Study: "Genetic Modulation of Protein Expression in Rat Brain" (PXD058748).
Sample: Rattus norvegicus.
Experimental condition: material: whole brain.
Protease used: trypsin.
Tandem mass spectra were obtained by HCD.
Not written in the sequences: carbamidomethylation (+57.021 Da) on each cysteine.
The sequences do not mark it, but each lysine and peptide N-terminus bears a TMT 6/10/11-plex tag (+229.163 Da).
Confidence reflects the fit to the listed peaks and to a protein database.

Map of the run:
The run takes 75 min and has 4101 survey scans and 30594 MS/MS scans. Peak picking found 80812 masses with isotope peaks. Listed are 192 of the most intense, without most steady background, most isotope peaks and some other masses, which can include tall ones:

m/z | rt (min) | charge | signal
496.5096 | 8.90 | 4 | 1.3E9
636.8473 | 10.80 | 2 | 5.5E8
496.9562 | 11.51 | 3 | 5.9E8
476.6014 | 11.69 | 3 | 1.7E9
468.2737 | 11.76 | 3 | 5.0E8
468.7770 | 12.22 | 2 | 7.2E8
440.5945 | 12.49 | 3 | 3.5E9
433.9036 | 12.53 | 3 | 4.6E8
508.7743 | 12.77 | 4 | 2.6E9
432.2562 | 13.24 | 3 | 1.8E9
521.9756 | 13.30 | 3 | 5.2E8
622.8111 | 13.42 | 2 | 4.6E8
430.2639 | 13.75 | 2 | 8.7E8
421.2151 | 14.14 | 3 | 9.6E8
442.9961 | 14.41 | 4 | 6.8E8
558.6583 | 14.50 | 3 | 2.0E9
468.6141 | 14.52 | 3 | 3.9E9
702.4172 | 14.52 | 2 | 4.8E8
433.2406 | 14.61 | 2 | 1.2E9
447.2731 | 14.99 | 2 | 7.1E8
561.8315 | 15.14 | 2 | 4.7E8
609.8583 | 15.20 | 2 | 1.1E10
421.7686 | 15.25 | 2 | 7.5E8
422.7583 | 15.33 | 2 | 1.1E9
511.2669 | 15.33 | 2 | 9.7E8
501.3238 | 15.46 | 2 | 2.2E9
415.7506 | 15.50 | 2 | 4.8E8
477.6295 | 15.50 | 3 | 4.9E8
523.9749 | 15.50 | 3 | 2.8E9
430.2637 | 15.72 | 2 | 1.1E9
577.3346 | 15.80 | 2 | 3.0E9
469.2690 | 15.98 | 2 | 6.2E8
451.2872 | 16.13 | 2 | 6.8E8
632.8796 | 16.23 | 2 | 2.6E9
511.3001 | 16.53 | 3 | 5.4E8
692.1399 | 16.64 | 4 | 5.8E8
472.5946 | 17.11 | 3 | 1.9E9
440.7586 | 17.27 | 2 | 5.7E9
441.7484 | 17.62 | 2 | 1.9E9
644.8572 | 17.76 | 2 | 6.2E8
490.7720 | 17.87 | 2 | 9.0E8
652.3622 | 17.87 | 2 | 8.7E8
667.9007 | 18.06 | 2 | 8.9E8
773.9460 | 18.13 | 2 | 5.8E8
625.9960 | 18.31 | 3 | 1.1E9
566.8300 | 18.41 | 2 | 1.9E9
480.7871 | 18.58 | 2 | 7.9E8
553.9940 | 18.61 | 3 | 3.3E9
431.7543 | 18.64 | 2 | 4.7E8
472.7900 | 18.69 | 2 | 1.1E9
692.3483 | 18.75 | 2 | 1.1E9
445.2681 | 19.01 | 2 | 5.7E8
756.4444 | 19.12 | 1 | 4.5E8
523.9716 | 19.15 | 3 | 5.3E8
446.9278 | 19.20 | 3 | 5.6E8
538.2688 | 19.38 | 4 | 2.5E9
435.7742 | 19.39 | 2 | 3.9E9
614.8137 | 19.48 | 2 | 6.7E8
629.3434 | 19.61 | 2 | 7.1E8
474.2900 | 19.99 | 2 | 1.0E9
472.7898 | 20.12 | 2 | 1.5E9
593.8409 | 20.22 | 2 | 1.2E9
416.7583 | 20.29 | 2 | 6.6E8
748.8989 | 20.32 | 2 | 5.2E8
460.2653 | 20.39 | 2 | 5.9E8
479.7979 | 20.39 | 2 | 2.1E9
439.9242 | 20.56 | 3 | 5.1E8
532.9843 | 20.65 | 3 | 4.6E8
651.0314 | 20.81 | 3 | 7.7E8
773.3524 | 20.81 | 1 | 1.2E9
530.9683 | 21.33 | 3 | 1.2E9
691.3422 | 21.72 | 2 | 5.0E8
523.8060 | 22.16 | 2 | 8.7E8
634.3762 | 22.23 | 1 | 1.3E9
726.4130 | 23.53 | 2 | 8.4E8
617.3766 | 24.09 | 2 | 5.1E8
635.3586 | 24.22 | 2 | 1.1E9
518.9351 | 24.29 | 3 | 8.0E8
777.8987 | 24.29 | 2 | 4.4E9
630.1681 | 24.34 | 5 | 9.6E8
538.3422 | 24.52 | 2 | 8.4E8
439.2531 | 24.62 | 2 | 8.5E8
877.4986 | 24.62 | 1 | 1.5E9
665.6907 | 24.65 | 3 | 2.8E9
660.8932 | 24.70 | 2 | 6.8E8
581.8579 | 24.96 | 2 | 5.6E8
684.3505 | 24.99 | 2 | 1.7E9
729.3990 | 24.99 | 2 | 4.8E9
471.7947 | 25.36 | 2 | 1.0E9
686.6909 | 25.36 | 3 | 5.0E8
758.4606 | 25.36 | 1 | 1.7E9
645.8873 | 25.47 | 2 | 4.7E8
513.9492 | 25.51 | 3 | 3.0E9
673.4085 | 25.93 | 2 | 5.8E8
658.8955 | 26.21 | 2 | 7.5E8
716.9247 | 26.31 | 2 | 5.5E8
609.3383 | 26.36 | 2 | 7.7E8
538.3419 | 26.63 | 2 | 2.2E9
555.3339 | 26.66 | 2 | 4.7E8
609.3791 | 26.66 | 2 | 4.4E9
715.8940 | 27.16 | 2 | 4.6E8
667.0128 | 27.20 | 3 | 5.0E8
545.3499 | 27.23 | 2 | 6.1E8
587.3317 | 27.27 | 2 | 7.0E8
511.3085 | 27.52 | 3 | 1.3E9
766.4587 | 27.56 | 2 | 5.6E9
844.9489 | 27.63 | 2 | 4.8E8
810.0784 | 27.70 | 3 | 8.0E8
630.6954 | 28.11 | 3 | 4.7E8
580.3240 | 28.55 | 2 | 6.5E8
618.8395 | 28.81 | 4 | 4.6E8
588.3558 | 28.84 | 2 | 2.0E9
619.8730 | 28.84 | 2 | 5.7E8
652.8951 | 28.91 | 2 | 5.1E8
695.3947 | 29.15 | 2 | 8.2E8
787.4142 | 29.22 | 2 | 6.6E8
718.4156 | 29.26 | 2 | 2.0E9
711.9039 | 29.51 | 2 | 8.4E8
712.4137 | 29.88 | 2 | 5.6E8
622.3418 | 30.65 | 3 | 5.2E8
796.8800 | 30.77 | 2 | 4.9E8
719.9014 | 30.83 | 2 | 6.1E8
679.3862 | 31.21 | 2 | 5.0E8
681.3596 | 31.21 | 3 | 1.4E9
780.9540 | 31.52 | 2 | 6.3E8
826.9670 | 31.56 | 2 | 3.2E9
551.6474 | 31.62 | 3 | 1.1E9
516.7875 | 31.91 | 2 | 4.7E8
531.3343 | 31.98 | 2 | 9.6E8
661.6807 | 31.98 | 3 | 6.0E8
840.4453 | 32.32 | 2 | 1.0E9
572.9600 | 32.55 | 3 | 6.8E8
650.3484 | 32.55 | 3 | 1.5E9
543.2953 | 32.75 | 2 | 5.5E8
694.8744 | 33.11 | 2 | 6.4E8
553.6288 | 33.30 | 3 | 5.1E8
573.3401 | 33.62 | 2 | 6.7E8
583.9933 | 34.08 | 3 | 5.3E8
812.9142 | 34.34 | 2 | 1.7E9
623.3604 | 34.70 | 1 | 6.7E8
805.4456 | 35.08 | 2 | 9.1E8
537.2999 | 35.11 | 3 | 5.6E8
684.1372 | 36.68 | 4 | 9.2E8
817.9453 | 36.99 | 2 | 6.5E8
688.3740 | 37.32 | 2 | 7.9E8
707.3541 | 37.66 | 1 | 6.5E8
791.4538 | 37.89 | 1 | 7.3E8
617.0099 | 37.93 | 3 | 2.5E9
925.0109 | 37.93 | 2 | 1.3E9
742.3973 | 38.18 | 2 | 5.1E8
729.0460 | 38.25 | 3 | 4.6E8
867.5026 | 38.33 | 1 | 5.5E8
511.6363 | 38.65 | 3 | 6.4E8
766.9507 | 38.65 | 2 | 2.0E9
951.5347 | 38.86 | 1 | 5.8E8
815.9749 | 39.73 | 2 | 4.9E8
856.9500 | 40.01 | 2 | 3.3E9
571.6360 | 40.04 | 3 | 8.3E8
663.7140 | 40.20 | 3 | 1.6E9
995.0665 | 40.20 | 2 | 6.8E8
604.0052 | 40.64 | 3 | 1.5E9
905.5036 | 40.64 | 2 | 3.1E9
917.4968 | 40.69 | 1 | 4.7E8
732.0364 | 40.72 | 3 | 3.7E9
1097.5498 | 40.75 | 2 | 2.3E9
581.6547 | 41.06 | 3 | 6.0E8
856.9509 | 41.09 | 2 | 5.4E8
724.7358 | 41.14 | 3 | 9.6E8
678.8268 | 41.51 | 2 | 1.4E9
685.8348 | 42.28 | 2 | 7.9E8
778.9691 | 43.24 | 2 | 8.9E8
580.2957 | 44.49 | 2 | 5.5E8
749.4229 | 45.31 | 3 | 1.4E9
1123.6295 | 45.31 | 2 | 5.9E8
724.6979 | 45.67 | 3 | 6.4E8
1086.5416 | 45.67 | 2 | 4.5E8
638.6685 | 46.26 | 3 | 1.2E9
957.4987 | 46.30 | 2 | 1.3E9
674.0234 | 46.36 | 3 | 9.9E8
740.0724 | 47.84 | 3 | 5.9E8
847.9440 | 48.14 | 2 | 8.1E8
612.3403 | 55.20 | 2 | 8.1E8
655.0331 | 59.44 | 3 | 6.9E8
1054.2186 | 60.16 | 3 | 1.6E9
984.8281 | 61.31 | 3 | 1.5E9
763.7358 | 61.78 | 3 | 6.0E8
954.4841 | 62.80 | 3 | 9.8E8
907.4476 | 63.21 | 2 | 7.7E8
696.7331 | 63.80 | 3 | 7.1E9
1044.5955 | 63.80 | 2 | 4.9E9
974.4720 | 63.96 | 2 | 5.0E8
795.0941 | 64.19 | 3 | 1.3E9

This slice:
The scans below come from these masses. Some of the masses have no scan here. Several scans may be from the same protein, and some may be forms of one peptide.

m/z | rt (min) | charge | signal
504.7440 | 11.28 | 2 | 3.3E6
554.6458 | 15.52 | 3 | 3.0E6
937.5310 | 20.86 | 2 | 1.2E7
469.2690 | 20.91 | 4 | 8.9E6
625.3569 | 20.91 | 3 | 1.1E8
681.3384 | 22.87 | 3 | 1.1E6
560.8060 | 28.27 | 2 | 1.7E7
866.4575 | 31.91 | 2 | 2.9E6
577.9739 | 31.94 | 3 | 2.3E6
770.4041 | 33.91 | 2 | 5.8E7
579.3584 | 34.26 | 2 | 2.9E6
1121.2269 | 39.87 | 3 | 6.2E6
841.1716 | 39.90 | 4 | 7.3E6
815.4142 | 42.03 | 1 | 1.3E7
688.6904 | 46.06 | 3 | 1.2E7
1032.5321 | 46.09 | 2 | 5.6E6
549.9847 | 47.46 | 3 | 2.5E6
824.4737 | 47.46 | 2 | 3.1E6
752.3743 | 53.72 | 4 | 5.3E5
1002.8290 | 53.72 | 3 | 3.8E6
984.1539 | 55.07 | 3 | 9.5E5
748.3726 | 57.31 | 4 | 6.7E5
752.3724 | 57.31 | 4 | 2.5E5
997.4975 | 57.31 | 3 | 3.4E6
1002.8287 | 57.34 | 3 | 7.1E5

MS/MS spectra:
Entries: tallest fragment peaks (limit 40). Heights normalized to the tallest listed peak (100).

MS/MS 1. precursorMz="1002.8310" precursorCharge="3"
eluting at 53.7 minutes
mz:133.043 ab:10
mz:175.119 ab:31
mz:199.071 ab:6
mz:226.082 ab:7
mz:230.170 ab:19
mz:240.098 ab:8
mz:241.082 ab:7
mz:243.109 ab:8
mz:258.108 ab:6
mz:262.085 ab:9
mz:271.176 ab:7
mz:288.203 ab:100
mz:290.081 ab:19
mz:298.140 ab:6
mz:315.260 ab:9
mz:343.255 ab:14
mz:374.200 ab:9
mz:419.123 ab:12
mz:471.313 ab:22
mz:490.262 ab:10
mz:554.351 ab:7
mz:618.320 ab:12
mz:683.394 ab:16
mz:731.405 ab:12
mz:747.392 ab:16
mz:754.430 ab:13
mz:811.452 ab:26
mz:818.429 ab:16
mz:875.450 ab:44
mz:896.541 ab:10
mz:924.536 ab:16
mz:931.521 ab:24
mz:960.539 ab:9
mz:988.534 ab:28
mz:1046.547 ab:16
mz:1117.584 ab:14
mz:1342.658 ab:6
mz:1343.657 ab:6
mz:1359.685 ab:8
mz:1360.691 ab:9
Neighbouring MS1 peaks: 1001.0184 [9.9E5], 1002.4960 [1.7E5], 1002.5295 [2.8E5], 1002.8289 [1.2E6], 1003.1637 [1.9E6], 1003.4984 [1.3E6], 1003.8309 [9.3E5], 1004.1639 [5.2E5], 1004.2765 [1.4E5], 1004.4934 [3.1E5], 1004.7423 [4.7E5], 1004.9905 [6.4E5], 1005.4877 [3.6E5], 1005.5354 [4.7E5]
Fragment matches: 133.043 imm(C(cam)) | 175.119 y1 | 230.170 tag ion | 240.098 internal EQ-18 | 243.109 internal NQ | 258.108 internal EQ | 262.085 internal CE-28 | 271.176 y2-17 | 288.203 y2 | 290.081 internal CE | 315.260 a1 | 343.255 b1 | 419.123 internal CEE | 471.313 b2 | 490.262 y4 | 554.351 b3-64 | 618.320 y5 | 683.394 b4-64 | 731.405 y6 | 747.392 b4 | 754.430 b5-64 | 811.452 b6-64 | 818.429 b5 | 875.450 b6 | 924.536 b7-64 | 931.521 y8 | 960.539 a7 | 988.534 b7 | 1046.547 y9 | 1117.584 y10 | 1342.658 y12-17 | 1343.657 y12-17 M+1 | 1359.685 y12 | 1360.691 y12 M+1
Assignment: LQM(+15.99)EAGLCEEQLNQADSLLQSDIR
Probability: 99%
From: a variant or close relative of Plectin (Plec, P30427)

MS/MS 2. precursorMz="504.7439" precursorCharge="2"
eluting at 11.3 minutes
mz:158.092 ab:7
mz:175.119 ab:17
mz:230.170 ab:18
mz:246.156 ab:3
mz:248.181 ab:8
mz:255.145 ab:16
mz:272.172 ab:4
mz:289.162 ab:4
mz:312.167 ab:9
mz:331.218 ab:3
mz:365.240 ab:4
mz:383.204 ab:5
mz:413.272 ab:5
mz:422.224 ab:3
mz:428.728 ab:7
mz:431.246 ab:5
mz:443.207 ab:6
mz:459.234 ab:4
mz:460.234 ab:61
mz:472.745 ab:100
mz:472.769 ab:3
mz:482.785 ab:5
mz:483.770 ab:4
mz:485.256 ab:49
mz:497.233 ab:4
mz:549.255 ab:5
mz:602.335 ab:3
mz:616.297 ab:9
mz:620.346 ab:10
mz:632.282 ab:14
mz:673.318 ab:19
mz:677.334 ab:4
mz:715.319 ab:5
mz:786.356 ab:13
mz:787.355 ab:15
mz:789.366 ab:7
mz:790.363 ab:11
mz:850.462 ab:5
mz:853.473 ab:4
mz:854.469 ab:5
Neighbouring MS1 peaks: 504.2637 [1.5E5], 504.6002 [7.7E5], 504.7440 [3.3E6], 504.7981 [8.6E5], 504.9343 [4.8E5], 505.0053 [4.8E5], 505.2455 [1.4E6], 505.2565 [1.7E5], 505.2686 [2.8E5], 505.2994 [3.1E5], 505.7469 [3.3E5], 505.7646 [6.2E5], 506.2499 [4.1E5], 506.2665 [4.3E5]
Fragment matches: 158.092 y1-17 | 175.119 y1 | 230.170 tag ion | 255.145 y2-17 | 272.172 y2 | 312.167 y3-17 | 443.207 y4-17 | 460.234 y4 | 472.745 precursor-64(2+) | 485.256 b3-64 | 549.255 b3 | 616.297 b4-64 | 632.282 y6 | 673.318 b5-64
Assignment: M(+15.99)GDMGPR
Probability: 99%
From: Paraspeckle component 1 (Pspc1, Q4KLH4)

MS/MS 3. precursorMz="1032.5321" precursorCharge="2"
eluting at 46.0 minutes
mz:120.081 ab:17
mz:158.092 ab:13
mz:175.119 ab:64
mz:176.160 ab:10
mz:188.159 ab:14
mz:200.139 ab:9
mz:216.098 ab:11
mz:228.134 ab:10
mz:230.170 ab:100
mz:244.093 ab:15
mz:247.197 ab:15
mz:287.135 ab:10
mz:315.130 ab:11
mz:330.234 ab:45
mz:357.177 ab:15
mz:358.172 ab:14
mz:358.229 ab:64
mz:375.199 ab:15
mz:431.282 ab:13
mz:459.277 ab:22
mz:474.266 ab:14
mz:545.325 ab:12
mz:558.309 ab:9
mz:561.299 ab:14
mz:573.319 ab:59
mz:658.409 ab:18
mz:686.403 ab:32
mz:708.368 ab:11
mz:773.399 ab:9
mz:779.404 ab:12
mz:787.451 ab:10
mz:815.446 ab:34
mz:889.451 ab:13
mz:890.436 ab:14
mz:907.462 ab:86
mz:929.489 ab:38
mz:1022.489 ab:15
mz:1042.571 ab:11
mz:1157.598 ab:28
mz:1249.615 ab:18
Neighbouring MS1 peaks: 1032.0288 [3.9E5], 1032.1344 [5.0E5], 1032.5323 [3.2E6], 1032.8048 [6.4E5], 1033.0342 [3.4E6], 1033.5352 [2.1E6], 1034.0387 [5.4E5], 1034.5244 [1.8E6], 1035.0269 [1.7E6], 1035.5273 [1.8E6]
Fragment matches: 120.081 imm(F) | 158.092 y1-17 | 175.119 y1 | 200.139 internal NL-28 | 216.098 internal TN | 228.134 internal NL | 230.170 tag ion | 244.093 internal EN | 287.135 y2-17 | 315.130 internal DQA | 330.234 a1 | 357.177 internal NLE | 358.172 y3-17 | 358.229 b1 | 375.199 y3 | 431.282 a2 | 459.277 b2 | 474.266 y4 | 545.325 a3 | 561.299 y5 | 573.319 b3 | 658.409 a4 | 686.403 b4 | 708.368 y6 | 779.404 y7 | 787.451 a5 | 815.446 b5 | 889.451 y8-18 | 890.436 y8-17 | 907.462 y8 | 929.489 b6 | 1022.489 y9 | 1042.571 b7 | 1157.598 b8 | 1249.615 y11
Assignment: QTNLENLDQAFSVAER
Probability: 99%
From: Plectin (Plec, P30427)

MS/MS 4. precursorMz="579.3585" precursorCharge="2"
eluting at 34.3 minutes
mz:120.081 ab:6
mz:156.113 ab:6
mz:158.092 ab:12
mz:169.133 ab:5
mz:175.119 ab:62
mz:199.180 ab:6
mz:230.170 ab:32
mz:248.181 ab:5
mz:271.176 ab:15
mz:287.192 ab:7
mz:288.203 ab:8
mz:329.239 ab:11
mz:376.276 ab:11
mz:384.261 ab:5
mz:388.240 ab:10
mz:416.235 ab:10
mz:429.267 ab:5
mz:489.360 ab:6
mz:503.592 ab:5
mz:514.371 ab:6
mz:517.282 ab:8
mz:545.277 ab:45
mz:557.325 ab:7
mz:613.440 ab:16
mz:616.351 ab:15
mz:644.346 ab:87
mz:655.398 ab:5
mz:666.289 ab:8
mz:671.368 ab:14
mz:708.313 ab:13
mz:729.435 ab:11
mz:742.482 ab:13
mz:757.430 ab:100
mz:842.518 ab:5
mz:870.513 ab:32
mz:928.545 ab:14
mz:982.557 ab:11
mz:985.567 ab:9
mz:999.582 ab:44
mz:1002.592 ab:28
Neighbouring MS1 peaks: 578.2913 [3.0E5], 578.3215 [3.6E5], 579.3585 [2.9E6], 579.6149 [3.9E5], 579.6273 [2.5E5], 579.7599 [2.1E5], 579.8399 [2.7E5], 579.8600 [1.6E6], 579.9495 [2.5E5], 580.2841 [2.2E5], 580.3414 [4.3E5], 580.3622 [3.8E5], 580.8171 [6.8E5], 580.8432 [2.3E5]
Fragment matches: 158.092 y1-17 | 175.119 y1 | 230.170 tag ion | 271.176 y2-17 | 287.192 b1 | 288.203 y2 | 384.261 y3-17 | 388.240 a2 | 416.235 b2 | 514.371 y4 | 517.282 a3 | 545.277 b3 | 613.440 y5 | 616.351 a4 | 644.346 b4 | 729.435 a5 | 742.482 y6 | 757.430 b5 | 842.518 a6 | 870.513 b6
Assignment: GEEVLILR
Probability: 99%
From: Non-homologous end-joining factor 1 (Nhej1, Q6AYI4)

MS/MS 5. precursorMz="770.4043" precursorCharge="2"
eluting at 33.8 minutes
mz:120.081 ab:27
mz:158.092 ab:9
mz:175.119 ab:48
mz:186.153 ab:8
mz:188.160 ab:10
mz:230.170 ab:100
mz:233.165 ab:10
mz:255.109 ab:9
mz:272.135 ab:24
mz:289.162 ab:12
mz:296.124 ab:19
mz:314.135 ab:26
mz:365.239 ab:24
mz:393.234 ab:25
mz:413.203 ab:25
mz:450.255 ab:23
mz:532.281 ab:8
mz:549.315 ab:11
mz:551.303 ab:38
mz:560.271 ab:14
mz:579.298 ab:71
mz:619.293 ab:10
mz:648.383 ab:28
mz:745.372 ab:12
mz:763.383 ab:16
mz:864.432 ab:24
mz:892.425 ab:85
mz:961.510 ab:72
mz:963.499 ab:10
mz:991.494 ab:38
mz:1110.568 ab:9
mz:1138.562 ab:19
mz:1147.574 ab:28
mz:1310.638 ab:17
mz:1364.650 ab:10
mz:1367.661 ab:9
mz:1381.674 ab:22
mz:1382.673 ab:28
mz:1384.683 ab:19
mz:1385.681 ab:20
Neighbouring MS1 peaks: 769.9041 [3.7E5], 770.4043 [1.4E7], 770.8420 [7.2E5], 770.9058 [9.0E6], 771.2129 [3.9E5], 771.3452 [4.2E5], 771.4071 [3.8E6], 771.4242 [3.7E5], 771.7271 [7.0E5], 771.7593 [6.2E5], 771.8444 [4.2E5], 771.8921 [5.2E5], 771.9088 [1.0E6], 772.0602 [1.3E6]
Fragment matches: 120.081 imm(F) | 158.092 y1-17 | 175.119 y1 | 230.170 tag ion | 272.135 y2-17 | 289.162 y2 | 296.124 internal EPS-18 | 314.135 internal EPS | 365.239 a1 | 393.234 b1 | 413.203 internal PSEV | 450.255 b2 | 549.315 y4 | 551.303 a3 | 560.271 internal PSEVF | 579.298 b3 | 648.383 y5 | 745.372 b5-18 | 763.383 b5 | 864.432 a6 | 892.425 b6 | 961.510 y8 | 963.499 a7 | 991.494 b7 | 1110.568 a8 | 1138.562 b8 | 1147.574 y10
Assignment: YGEPSEVFINR
Probability: 99%
From: Paraspeckle component 1 (Pspc1, Q4KLH4)

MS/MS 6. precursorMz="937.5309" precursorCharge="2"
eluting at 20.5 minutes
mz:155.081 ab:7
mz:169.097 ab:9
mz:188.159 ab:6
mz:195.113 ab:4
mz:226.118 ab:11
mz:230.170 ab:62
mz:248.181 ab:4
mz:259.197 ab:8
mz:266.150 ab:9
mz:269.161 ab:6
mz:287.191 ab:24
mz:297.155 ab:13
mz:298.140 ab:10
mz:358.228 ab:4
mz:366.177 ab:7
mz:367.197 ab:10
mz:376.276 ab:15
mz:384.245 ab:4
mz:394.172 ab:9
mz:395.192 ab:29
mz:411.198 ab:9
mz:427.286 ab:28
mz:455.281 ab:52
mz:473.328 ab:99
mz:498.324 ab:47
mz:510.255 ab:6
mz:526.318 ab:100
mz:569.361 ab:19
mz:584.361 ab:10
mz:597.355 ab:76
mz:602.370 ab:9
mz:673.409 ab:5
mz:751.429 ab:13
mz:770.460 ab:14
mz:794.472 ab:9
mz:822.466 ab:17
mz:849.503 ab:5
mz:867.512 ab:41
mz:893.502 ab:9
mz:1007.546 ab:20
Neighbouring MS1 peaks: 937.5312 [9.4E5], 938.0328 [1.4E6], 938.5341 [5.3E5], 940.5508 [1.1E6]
Fragment matches: 155.081 internal PG | 169.097 internal PA | 195.113 internal PP | 226.118 internal APG | 230.170 tag ion | 259.197 a1 | 266.150 internal PPA | 287.191 b1 | 297.155 internal AAPG | 298.140 internal PAE | 376.276 y1 | 384.245 b2 | 395.192 internal PPAE | 411.198 internal PGAAN | 427.286 a3 | 455.281 b3 | 473.328 y2 | 498.324 a4 | 526.318 b4 | 569.361 a5 | 584.361 y3-18 | 597.355 b5 | 602.370 y3 | 673.409 y4 | 751.429 b7 | 770.460 y5 | 794.472 a8 | 822.466 b8 | 849.503 y6-18 | 867.512 y6 | 893.502 b9 | 1007.546 b10
Assignment: GPAAAPGAANPPAEPK
Probability: 99%
From: Ubiquilin 2 (Ubqln2, D4AA63)

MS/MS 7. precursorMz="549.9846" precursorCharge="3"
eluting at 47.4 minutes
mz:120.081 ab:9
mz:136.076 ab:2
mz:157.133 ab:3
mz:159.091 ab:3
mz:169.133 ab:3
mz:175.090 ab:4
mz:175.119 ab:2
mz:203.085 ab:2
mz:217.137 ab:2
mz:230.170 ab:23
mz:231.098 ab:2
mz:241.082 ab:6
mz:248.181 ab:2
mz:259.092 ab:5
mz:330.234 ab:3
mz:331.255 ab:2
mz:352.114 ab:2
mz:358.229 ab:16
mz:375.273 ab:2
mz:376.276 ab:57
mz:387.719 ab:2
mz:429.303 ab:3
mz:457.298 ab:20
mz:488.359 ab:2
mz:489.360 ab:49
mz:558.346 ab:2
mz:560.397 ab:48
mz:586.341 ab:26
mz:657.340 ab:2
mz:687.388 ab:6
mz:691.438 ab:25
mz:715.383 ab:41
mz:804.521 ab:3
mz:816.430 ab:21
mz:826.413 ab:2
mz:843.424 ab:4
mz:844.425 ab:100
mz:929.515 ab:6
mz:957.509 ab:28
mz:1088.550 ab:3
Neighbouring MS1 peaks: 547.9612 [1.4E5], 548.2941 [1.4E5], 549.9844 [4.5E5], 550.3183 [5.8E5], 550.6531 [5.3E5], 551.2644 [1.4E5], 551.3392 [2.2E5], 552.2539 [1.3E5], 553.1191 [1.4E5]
Fragment matches: 175.090 internal MA-28 | 203.085 internal MA | 230.170 tag ion | 231.098 internal EE-28 | 241.082 internal EE-18 | 259.092 internal EE | 330.234 a1 | 358.229 b1 | 376.276 y1 | 429.303 a2 | 457.298 b2 | 489.360 y2 | 558.346 a3 | 560.397 y3 | 586.341 b3 | 687.388 a4 | 691.438 y4 | 715.383 b4 | 804.521 y5 | 816.430 a5 | 826.413 b5-18 | 844.425 b5 | 929.515 a6 | 957.509 b6 | 1088.550 b7
Assignment: QVEEEIMALK
Probability: 99%
From: Plectin (Plec, P30427)

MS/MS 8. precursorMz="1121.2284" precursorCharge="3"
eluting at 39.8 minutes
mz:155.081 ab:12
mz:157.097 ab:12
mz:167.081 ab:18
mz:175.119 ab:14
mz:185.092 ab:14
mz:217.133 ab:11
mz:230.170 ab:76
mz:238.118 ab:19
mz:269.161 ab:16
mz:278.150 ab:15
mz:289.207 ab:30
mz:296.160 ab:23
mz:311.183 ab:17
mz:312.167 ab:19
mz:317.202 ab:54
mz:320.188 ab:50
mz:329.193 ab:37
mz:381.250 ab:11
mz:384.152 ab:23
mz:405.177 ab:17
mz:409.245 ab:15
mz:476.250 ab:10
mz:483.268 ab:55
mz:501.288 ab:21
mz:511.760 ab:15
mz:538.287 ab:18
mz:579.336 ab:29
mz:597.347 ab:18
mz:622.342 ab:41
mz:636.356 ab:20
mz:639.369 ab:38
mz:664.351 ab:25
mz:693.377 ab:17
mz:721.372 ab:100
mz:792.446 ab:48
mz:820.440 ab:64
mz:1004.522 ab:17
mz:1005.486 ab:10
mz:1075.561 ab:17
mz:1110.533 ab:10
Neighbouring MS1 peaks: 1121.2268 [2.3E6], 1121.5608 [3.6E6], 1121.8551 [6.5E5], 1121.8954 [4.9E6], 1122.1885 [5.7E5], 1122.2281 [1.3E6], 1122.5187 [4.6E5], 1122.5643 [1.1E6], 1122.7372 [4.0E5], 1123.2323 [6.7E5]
Fragment matches: 155.081 internal GP | 157.097 internal GV | 167.081 internal PS-18 | 175.119 y1 | 185.092 internal PS | 230.170 tag ion | 278.150 internal PPT-18 | 289.207 a1 | 296.160 internal PPT | 311.183 y3-18 | 312.167 y3-17 | 317.202 b1 | 320.188 y6(2+) | 329.193 y3 | 384.152 internal PGGGD | 405.177 internal PSYG | 409.245 internal PPTL | 501.288 b3 | 511.760 y11(2+) | 538.287 internal PPTLE | 622.342 y6-17 | 636.356 a4 | 639.369 y6 | 664.351 b4 | 693.377 a5 | 721.372 b5 | 792.446 a6 | 820.440 b6 | 1004.522 b8 | 1005.486 y11-17 | 1075.561 b9
Assignment: SPSYGVPSAPPTLEGPAEEPFPGGGDGPRPGR
Probability: 90%
From: Mitochondrial outer membrane protein SLC25A46 (Slc25a46, Q5EB62)

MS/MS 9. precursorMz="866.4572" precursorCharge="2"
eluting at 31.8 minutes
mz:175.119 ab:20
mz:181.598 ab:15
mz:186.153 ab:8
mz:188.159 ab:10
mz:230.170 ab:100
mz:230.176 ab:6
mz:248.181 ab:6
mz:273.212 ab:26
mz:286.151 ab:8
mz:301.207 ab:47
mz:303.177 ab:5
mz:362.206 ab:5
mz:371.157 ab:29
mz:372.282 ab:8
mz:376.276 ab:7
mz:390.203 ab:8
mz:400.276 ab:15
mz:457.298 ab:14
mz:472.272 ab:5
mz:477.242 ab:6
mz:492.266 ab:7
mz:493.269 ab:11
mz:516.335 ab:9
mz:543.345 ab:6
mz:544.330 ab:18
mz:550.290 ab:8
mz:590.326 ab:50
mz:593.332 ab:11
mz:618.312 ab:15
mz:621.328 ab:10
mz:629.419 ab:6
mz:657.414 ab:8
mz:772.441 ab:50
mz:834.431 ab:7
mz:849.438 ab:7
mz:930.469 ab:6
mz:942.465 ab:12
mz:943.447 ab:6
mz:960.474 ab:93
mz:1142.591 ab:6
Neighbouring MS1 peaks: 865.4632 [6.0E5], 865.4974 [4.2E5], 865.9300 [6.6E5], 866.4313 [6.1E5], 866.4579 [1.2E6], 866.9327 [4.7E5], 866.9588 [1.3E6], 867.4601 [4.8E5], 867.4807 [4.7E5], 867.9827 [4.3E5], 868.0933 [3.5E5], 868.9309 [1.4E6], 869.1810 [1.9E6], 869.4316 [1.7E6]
Fragment matches: 175.119 y1 | 230.170 tag ion | 273.212 a1 | 286.151 y2-17 | 301.207 b1 | 303.177 y2 | 371.157 internal DPSA | 372.282 a2 | 400.276 b2 | 457.298 b3 | 477.242 y4 | 516.335 a4 | 544.330 b4 | 590.326 y5 | 629.419 a5 | 657.414 b5 | 772.441 b6 | 942.465 y9-18 | 943.447 y9-17 | 960.474 y9 | 1142.591 b10
Assignment: AVGSLDPSADLSSQR
Probability: 99%
From: protein-tyrosine-phosphatase (Ptprt, A0ABK0M3K7)

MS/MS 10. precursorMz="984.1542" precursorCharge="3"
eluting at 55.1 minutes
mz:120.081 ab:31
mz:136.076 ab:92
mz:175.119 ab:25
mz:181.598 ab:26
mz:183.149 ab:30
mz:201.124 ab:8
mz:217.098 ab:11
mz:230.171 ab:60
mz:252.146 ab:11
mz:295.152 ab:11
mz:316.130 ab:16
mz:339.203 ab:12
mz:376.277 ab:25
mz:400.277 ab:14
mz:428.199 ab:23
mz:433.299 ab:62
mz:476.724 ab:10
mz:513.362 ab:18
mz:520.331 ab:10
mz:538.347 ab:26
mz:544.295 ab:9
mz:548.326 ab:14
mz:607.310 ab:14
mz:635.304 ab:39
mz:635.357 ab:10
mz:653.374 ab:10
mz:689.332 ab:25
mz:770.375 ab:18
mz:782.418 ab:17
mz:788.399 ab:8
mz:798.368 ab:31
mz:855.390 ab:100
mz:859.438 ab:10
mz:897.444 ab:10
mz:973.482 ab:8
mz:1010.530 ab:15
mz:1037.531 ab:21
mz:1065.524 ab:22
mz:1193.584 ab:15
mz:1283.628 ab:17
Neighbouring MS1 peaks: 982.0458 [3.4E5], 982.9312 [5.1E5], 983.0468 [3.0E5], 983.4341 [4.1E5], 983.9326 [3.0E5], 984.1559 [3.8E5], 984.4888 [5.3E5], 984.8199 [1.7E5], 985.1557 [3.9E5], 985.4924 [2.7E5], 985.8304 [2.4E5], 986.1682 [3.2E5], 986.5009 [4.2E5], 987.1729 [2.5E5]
Fragment matches: 120.081 imm(F) | 136.076 imm(Y) | 175.119 y1 | 230.171 tag ion | 295.152 y2-17 | 339.203 internal PIQ | 538.347 y4 | 607.310 a4 | 635.304 b4 | 653.374 y5 | 770.375 a5 | 782.418 y6 | 798.368 b5 | 855.390 b6 | 897.444 y7 | 1010.530 y8 | 1037.531 a8 | 1065.524 b8 | 1193.584 b9 | 1283.628 y11
Assignment: TSGCYGPIQVEFVSADIDEDIIHR
Probability: 99%
From: protein-tyrosine-phosphatase (Ptprt, A0ABK0M3K7)

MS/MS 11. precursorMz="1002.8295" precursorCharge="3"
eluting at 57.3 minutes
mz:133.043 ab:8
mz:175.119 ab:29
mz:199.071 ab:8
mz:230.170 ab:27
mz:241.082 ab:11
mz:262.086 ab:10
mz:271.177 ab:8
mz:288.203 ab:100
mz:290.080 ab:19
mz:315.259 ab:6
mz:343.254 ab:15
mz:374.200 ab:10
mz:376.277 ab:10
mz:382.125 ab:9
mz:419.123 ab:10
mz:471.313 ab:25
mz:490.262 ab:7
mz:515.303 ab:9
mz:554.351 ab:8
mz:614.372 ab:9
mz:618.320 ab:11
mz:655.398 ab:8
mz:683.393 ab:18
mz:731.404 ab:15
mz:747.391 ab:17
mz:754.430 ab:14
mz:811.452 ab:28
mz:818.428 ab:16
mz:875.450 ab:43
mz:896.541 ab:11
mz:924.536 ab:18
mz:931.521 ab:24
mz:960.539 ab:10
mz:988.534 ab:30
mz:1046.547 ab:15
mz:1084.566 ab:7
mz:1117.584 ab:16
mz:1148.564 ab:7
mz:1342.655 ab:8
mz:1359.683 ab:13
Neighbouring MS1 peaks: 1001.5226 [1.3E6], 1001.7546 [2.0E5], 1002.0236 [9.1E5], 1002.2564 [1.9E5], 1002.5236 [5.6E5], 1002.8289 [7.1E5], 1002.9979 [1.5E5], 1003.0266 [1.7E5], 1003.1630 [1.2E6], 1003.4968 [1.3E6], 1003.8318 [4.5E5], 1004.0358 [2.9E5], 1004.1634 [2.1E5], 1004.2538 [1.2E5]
Same precursor as scan 1, but 4 min later. Recurring here: that scan's y2, y4, y5, y6, y8, y9, y10 and y12.
Fragment matches: 133.043 imm(C(cam)) | 175.119 y1 | 230.170 tag ion | 262.086 internal CE-28 | 271.177 y2-17 | 288.203 y2 | 290.080 internal CE | 315.259 a1 | 343.254 b1 | 419.123 internal CEE | 471.313 b2 | 490.262 y4 | 554.351 b3-64 | 618.320 y5 | 683.393 b4-64 | 731.404 y6 | 747.391 b4 | 754.430 b5-64 | 811.452 b6-64 | 818.428 b5 | 875.450 b6 | 924.536 b7-64 | 931.521 y8 | 960.539 a7 | 988.534 b7 | 1046.547 y9 | 1084.566 b8-64 | 1117.584 y10 | 1148.564 b8 | 1342.655 y12-17 | 1359.683 y12
Assignment: LQM(+15.99)EAGLCEEQLNQADSLLQSDIR
Probability: 99%
From: a variant or close relative of Plectin (Plec, P30427)

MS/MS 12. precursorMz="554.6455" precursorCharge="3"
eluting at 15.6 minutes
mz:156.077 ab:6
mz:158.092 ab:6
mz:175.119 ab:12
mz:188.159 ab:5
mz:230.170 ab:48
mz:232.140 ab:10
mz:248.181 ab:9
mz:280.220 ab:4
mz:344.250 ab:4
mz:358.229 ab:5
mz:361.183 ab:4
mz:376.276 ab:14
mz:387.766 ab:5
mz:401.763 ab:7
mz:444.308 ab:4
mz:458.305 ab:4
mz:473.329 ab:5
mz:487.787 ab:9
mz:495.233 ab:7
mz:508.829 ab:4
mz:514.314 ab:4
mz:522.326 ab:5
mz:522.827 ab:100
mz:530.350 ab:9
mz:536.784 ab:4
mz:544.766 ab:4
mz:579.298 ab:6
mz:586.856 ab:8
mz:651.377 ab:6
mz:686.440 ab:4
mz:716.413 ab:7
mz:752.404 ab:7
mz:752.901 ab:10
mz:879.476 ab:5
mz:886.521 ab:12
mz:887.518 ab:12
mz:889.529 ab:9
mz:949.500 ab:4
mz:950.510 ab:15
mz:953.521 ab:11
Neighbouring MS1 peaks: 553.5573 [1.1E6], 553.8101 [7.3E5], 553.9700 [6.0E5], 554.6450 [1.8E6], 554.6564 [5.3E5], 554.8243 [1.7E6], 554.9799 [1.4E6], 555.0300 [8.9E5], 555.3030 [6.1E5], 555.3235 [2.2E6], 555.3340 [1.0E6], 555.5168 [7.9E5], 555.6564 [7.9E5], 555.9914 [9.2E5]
Fragment matches: 158.092 y1-17 | 175.119 y1 | 230.170 tag ion | 232.140 y2 | 361.183 y3 | 401.763 b3(2+) | 458.305 b4(2+) | 514.314 b5-17(2+) | 522.827 b5(2+) | 586.856 b6(2+) | 651.377 b7(2+)
Assignment: KQSLEQEEGR
Probability: 99%
From: Apoptotic chromatin condensation inducer in the nucleus (Acin1, E9PST5)

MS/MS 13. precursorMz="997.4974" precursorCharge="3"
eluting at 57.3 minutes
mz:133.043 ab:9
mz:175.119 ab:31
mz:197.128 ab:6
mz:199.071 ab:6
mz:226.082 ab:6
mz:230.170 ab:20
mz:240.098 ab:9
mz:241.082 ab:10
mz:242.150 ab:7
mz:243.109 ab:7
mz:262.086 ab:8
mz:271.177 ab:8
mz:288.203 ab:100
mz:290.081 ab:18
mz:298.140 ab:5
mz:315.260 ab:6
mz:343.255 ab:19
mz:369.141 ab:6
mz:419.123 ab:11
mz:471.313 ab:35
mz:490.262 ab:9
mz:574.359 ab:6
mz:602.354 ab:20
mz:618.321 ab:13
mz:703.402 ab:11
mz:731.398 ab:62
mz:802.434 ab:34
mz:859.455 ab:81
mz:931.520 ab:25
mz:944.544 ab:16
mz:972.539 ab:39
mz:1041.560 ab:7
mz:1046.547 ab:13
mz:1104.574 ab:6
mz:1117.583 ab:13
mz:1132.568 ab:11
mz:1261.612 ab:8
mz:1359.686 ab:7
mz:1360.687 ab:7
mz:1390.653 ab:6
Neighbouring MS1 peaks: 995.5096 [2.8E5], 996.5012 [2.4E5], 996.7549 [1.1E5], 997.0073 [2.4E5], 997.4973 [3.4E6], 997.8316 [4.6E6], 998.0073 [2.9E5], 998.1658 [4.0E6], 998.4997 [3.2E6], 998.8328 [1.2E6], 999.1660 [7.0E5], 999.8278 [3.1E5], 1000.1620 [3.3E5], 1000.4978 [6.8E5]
Relative to scan 11, the neutral mass is about 16.00 Da lighter. Recurring here: that scan's y1, y2, y4, y5, y8, y9, y10 and y12. Moved by the same mass: that scan's b4 to 731.398, b5 to 802.434, b6 to 859.455, b7 to 972.539, b8 to 1132.568.
Fragment matches: 133.043 imm(C(cam)) | 175.119 y1 | 230.170 tag ion | 242.150 internal QL | 243.109 internal NQ | 262.086 internal CE-28 | 271.177 y2-17 | 288.203 y2 | 290.081 internal CE | 315.260 a1 | 343.255 b1 | 419.123 internal CEE | 471.313 b2 | 490.262 y4 | 574.359 a3 | 602.354 b3 | 618.321 y5 | 703.402 a4 | 731.398 b4 | 802.434 b5 | 859.455 b6 | 931.520 y8 | 944.544 a7 | 972.539 b7 | 1046.547 y9 | 1104.574 a8 | 1117.583 y10 | 1132.568 b8 | 1261.612 b9 | 1359.686 y12 | 1360.687 y12 M+1 | 1390.653 b10
Assignment: LQMEAGLCEEQLNQADSLLQSDIR
Probability: 99%
From: a variant or close relative of Plectin (Plec, P30427)

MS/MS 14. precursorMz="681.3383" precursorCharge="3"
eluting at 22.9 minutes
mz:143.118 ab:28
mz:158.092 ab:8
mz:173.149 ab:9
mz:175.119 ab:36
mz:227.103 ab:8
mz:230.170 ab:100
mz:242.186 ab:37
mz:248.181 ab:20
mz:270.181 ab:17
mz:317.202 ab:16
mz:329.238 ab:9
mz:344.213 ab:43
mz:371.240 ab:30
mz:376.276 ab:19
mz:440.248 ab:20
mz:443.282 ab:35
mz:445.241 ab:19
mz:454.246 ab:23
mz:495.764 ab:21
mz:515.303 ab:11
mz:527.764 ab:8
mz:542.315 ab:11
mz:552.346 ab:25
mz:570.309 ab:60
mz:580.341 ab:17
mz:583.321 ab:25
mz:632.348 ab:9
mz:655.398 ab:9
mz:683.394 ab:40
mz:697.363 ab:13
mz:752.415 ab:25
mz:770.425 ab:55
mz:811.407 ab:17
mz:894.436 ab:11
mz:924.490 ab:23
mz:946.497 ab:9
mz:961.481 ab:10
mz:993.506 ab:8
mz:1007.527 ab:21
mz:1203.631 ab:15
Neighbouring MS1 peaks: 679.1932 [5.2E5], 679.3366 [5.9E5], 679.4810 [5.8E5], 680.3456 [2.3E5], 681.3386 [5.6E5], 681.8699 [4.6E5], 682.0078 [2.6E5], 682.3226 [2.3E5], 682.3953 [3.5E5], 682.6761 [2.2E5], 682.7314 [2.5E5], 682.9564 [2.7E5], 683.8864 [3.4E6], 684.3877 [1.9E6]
Fragment matches: 158.092 y1-17 | 175.119 y1 | 230.170 tag ion | 344.213 b1 | 371.240 y3-64 | 445.241 b6-18(2+) | 454.246 b6(2+) | 527.764 b7(2+) | 542.315 a3 | 570.309 b3 | 583.321 y5-64 | 655.398 a4 | 683.394 b4 | 697.363 y6-64 | 752.415 b5-18 | 770.425 b5 | 811.407 y7-64 | 924.490 y8-64
Assignment: NPEISHM(+15.99)LNNPDIM(+15.99)R
Probability: 99%
From: a variant or close relative of Ubiquilin 2 (Ubqln2, D4AA63)

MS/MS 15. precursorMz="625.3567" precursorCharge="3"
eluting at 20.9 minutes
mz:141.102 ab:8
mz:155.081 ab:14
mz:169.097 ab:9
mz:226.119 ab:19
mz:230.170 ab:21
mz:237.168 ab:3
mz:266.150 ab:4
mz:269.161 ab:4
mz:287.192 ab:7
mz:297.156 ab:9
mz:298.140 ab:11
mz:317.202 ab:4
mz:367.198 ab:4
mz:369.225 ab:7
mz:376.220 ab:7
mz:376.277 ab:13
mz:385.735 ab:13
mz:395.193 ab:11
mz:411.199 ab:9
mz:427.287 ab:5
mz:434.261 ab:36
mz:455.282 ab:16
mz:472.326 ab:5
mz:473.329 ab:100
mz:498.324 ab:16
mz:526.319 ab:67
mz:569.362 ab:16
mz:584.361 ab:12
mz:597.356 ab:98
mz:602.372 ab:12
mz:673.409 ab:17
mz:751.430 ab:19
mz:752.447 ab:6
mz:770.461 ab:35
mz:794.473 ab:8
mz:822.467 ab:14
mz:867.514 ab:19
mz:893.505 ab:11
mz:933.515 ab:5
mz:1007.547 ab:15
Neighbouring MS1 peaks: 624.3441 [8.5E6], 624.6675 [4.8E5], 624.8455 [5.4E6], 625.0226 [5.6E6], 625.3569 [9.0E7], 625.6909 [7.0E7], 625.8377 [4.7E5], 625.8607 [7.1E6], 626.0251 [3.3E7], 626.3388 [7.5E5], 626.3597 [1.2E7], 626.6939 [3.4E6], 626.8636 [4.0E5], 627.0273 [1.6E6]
Same neutral mass as scan 6, in a different charge state and at about the same time. Recurring here: scan 6's b9, b10, y1, y2, y3, y4, y5 and y6.
Fragment matches: 141.102 internal PA-28 | 155.081 internal PG | 169.097 internal PA | 226.119 internal APG | 230.170 tag ion | 237.168 y2(2+) | 266.150 internal PPA | 287.192 b1 | 297.156 internal AAPG | 298.140 internal PAE | 376.277 y1 | 385.735 y5(2+) | 395.193 internal PPAE | 411.199 internal PGAAN | 427.287 a3 | 434.261 y6(2+) | 455.282 b3 | 473.329 y2 | 498.324 a4 | 526.319 b4 | 569.362 a5 | 584.361 y3-18 | 597.356 b5 | 602.372 y3 | 673.409 y4 | 751.430 b7 | 752.447 y5-18 | 770.461 y5 | 794.473 a8 | 822.467 b8 | 867.514 y6 | 893.505 b9 | 1007.547 b10
Assignment: GPAAAPGAANPPAEPK
Probability: 99%
From: Ubiquilin 2 (Ubqln2, D4AA63)

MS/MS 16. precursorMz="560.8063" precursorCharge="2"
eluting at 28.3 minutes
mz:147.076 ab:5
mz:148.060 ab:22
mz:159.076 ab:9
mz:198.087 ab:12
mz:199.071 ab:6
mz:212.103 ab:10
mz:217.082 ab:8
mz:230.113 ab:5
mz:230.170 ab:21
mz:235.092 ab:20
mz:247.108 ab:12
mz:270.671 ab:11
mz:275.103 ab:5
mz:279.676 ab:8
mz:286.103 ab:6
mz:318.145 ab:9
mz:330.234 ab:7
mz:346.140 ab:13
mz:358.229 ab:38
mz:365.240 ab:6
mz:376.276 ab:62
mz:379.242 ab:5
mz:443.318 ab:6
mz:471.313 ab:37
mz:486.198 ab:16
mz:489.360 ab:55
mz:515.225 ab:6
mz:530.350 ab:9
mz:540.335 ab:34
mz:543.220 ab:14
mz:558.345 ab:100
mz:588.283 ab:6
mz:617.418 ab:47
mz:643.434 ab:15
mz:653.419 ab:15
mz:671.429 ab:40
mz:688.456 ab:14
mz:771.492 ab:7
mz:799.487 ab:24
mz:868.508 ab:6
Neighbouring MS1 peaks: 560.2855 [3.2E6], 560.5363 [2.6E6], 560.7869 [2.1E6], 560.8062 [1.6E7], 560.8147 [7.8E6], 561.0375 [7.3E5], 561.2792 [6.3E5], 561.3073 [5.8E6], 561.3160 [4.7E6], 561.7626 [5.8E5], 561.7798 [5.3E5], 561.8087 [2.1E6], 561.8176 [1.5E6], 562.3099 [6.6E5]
Fragment matches: 148.060 y1 | 217.082 y2-18 | 230.170 tag ion | 235.092 y2 | 330.234 a1 | 358.229 b1 | 443.318 a2 | 471.313 b2 | 530.350 a3 | 540.335 b3-18 | 558.345 b3 | 643.434 a4 | 653.419 b4-18 | 671.429 b4 | 771.492 a5 | 799.487 b5 | 868.508 b6-18
Assignment: QLSLQSSE
Probability: 99%
From: protein-tyrosine-phosphatase (Ptpn5, A0A0G2QC31)

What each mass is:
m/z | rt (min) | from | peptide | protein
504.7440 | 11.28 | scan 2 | M(+15.99)GDMGPR | Pspc1
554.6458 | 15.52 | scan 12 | KQSLEQEEGR | Acin1
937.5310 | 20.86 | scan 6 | GPAAAPGAANPPAEPK | Ubqln2
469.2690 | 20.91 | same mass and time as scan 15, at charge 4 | GPAAAPGAANPPAEPK | Ubqln2
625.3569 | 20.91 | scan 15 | GPAAAPGAANPPAEPK | Ubqln2
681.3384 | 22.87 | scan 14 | NPEISHM(+15.99)LNNPDIM(+15.99)R | a variant or close relative of Ubqln2
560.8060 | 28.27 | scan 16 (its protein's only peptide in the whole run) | QLSLQSSE | Ptpn5 (rests on one peptide)
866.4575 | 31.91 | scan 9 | AVGSLDPSADLSSQR | Ptprt
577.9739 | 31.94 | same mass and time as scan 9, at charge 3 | AVGSLDPSADLSSQR | Ptprt
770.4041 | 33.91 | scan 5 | YGEPSEVFINR | Pspc1
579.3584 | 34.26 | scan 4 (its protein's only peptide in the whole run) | GEEVLILR | Nhej1 (rests on one peptide)
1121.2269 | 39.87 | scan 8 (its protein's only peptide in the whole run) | SPSYGVPSAPPTLEGPAEEPFPGGGDGPRPGR | Slc25a46 (rests on one peptide)
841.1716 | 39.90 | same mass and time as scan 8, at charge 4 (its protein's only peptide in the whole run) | SPSYGVPSAPPTLEGPAEEPFPGGGDGPRPGR | Slc25a46 (rests on one peptide)
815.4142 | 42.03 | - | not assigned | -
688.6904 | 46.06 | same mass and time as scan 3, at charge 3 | QTNLENLDQAFSVAER | Plec
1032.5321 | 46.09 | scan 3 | QTNLENLDQAFSVAER | Plec
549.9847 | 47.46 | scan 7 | QVEEEIMALK | Plec
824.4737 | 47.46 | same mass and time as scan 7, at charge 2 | QVEEEIMALK | Plec
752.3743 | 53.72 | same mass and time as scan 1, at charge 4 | LQM(+15.99)EAGLCEEQLNQADSLLQSDIR | a variant or close relative of Plec
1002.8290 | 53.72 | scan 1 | LQM(+15.99)EAGLCEEQLNQADSLLQSDIR | a variant or close relative of Plec
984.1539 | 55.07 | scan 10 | TSGCYGPIQVEFVSADIDEDIIHR | Ptprt
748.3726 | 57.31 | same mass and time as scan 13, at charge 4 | LQMEAGLCEEQLNQADSLLQSDIR | a variant or close relative of Plec
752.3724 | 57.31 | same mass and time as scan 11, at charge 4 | LQM(+15.99)EAGLCEEQLNQADSLLQSDIR | a variant or close relative of Plec
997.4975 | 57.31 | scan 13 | LQMEAGLCEEQLNQADSLLQSDIR | a variant or close relative of Plec
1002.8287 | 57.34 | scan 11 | LQM(+15.99)EAGLCEEQLNQADSLLQSDIR | a variant or close relative of Plec

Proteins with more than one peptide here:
- Scans 1, 3, 7, 11 and 13: 3 peptides of Plectin (Plec, P30427) or of its close relatives.
- Scans 2 and 5: 2 peptides of Paraspeckle component 1 (Pspc1, Q4KLH4). These scans cover residues 104-114 and 392-398 of its 522 residues.
- Scans 6, 14 and 15: 2 peptides of Ubiquilin 2 (Ubqln2, D4AA63) or of its close relatives.
- Scans 9 and 10: 2 peptides of protein-tyrosine-phosphatase (Ptprt, A0ABK0M3K7). These scans cover residues 529-543 and 1334-1357 of its 1483 residues.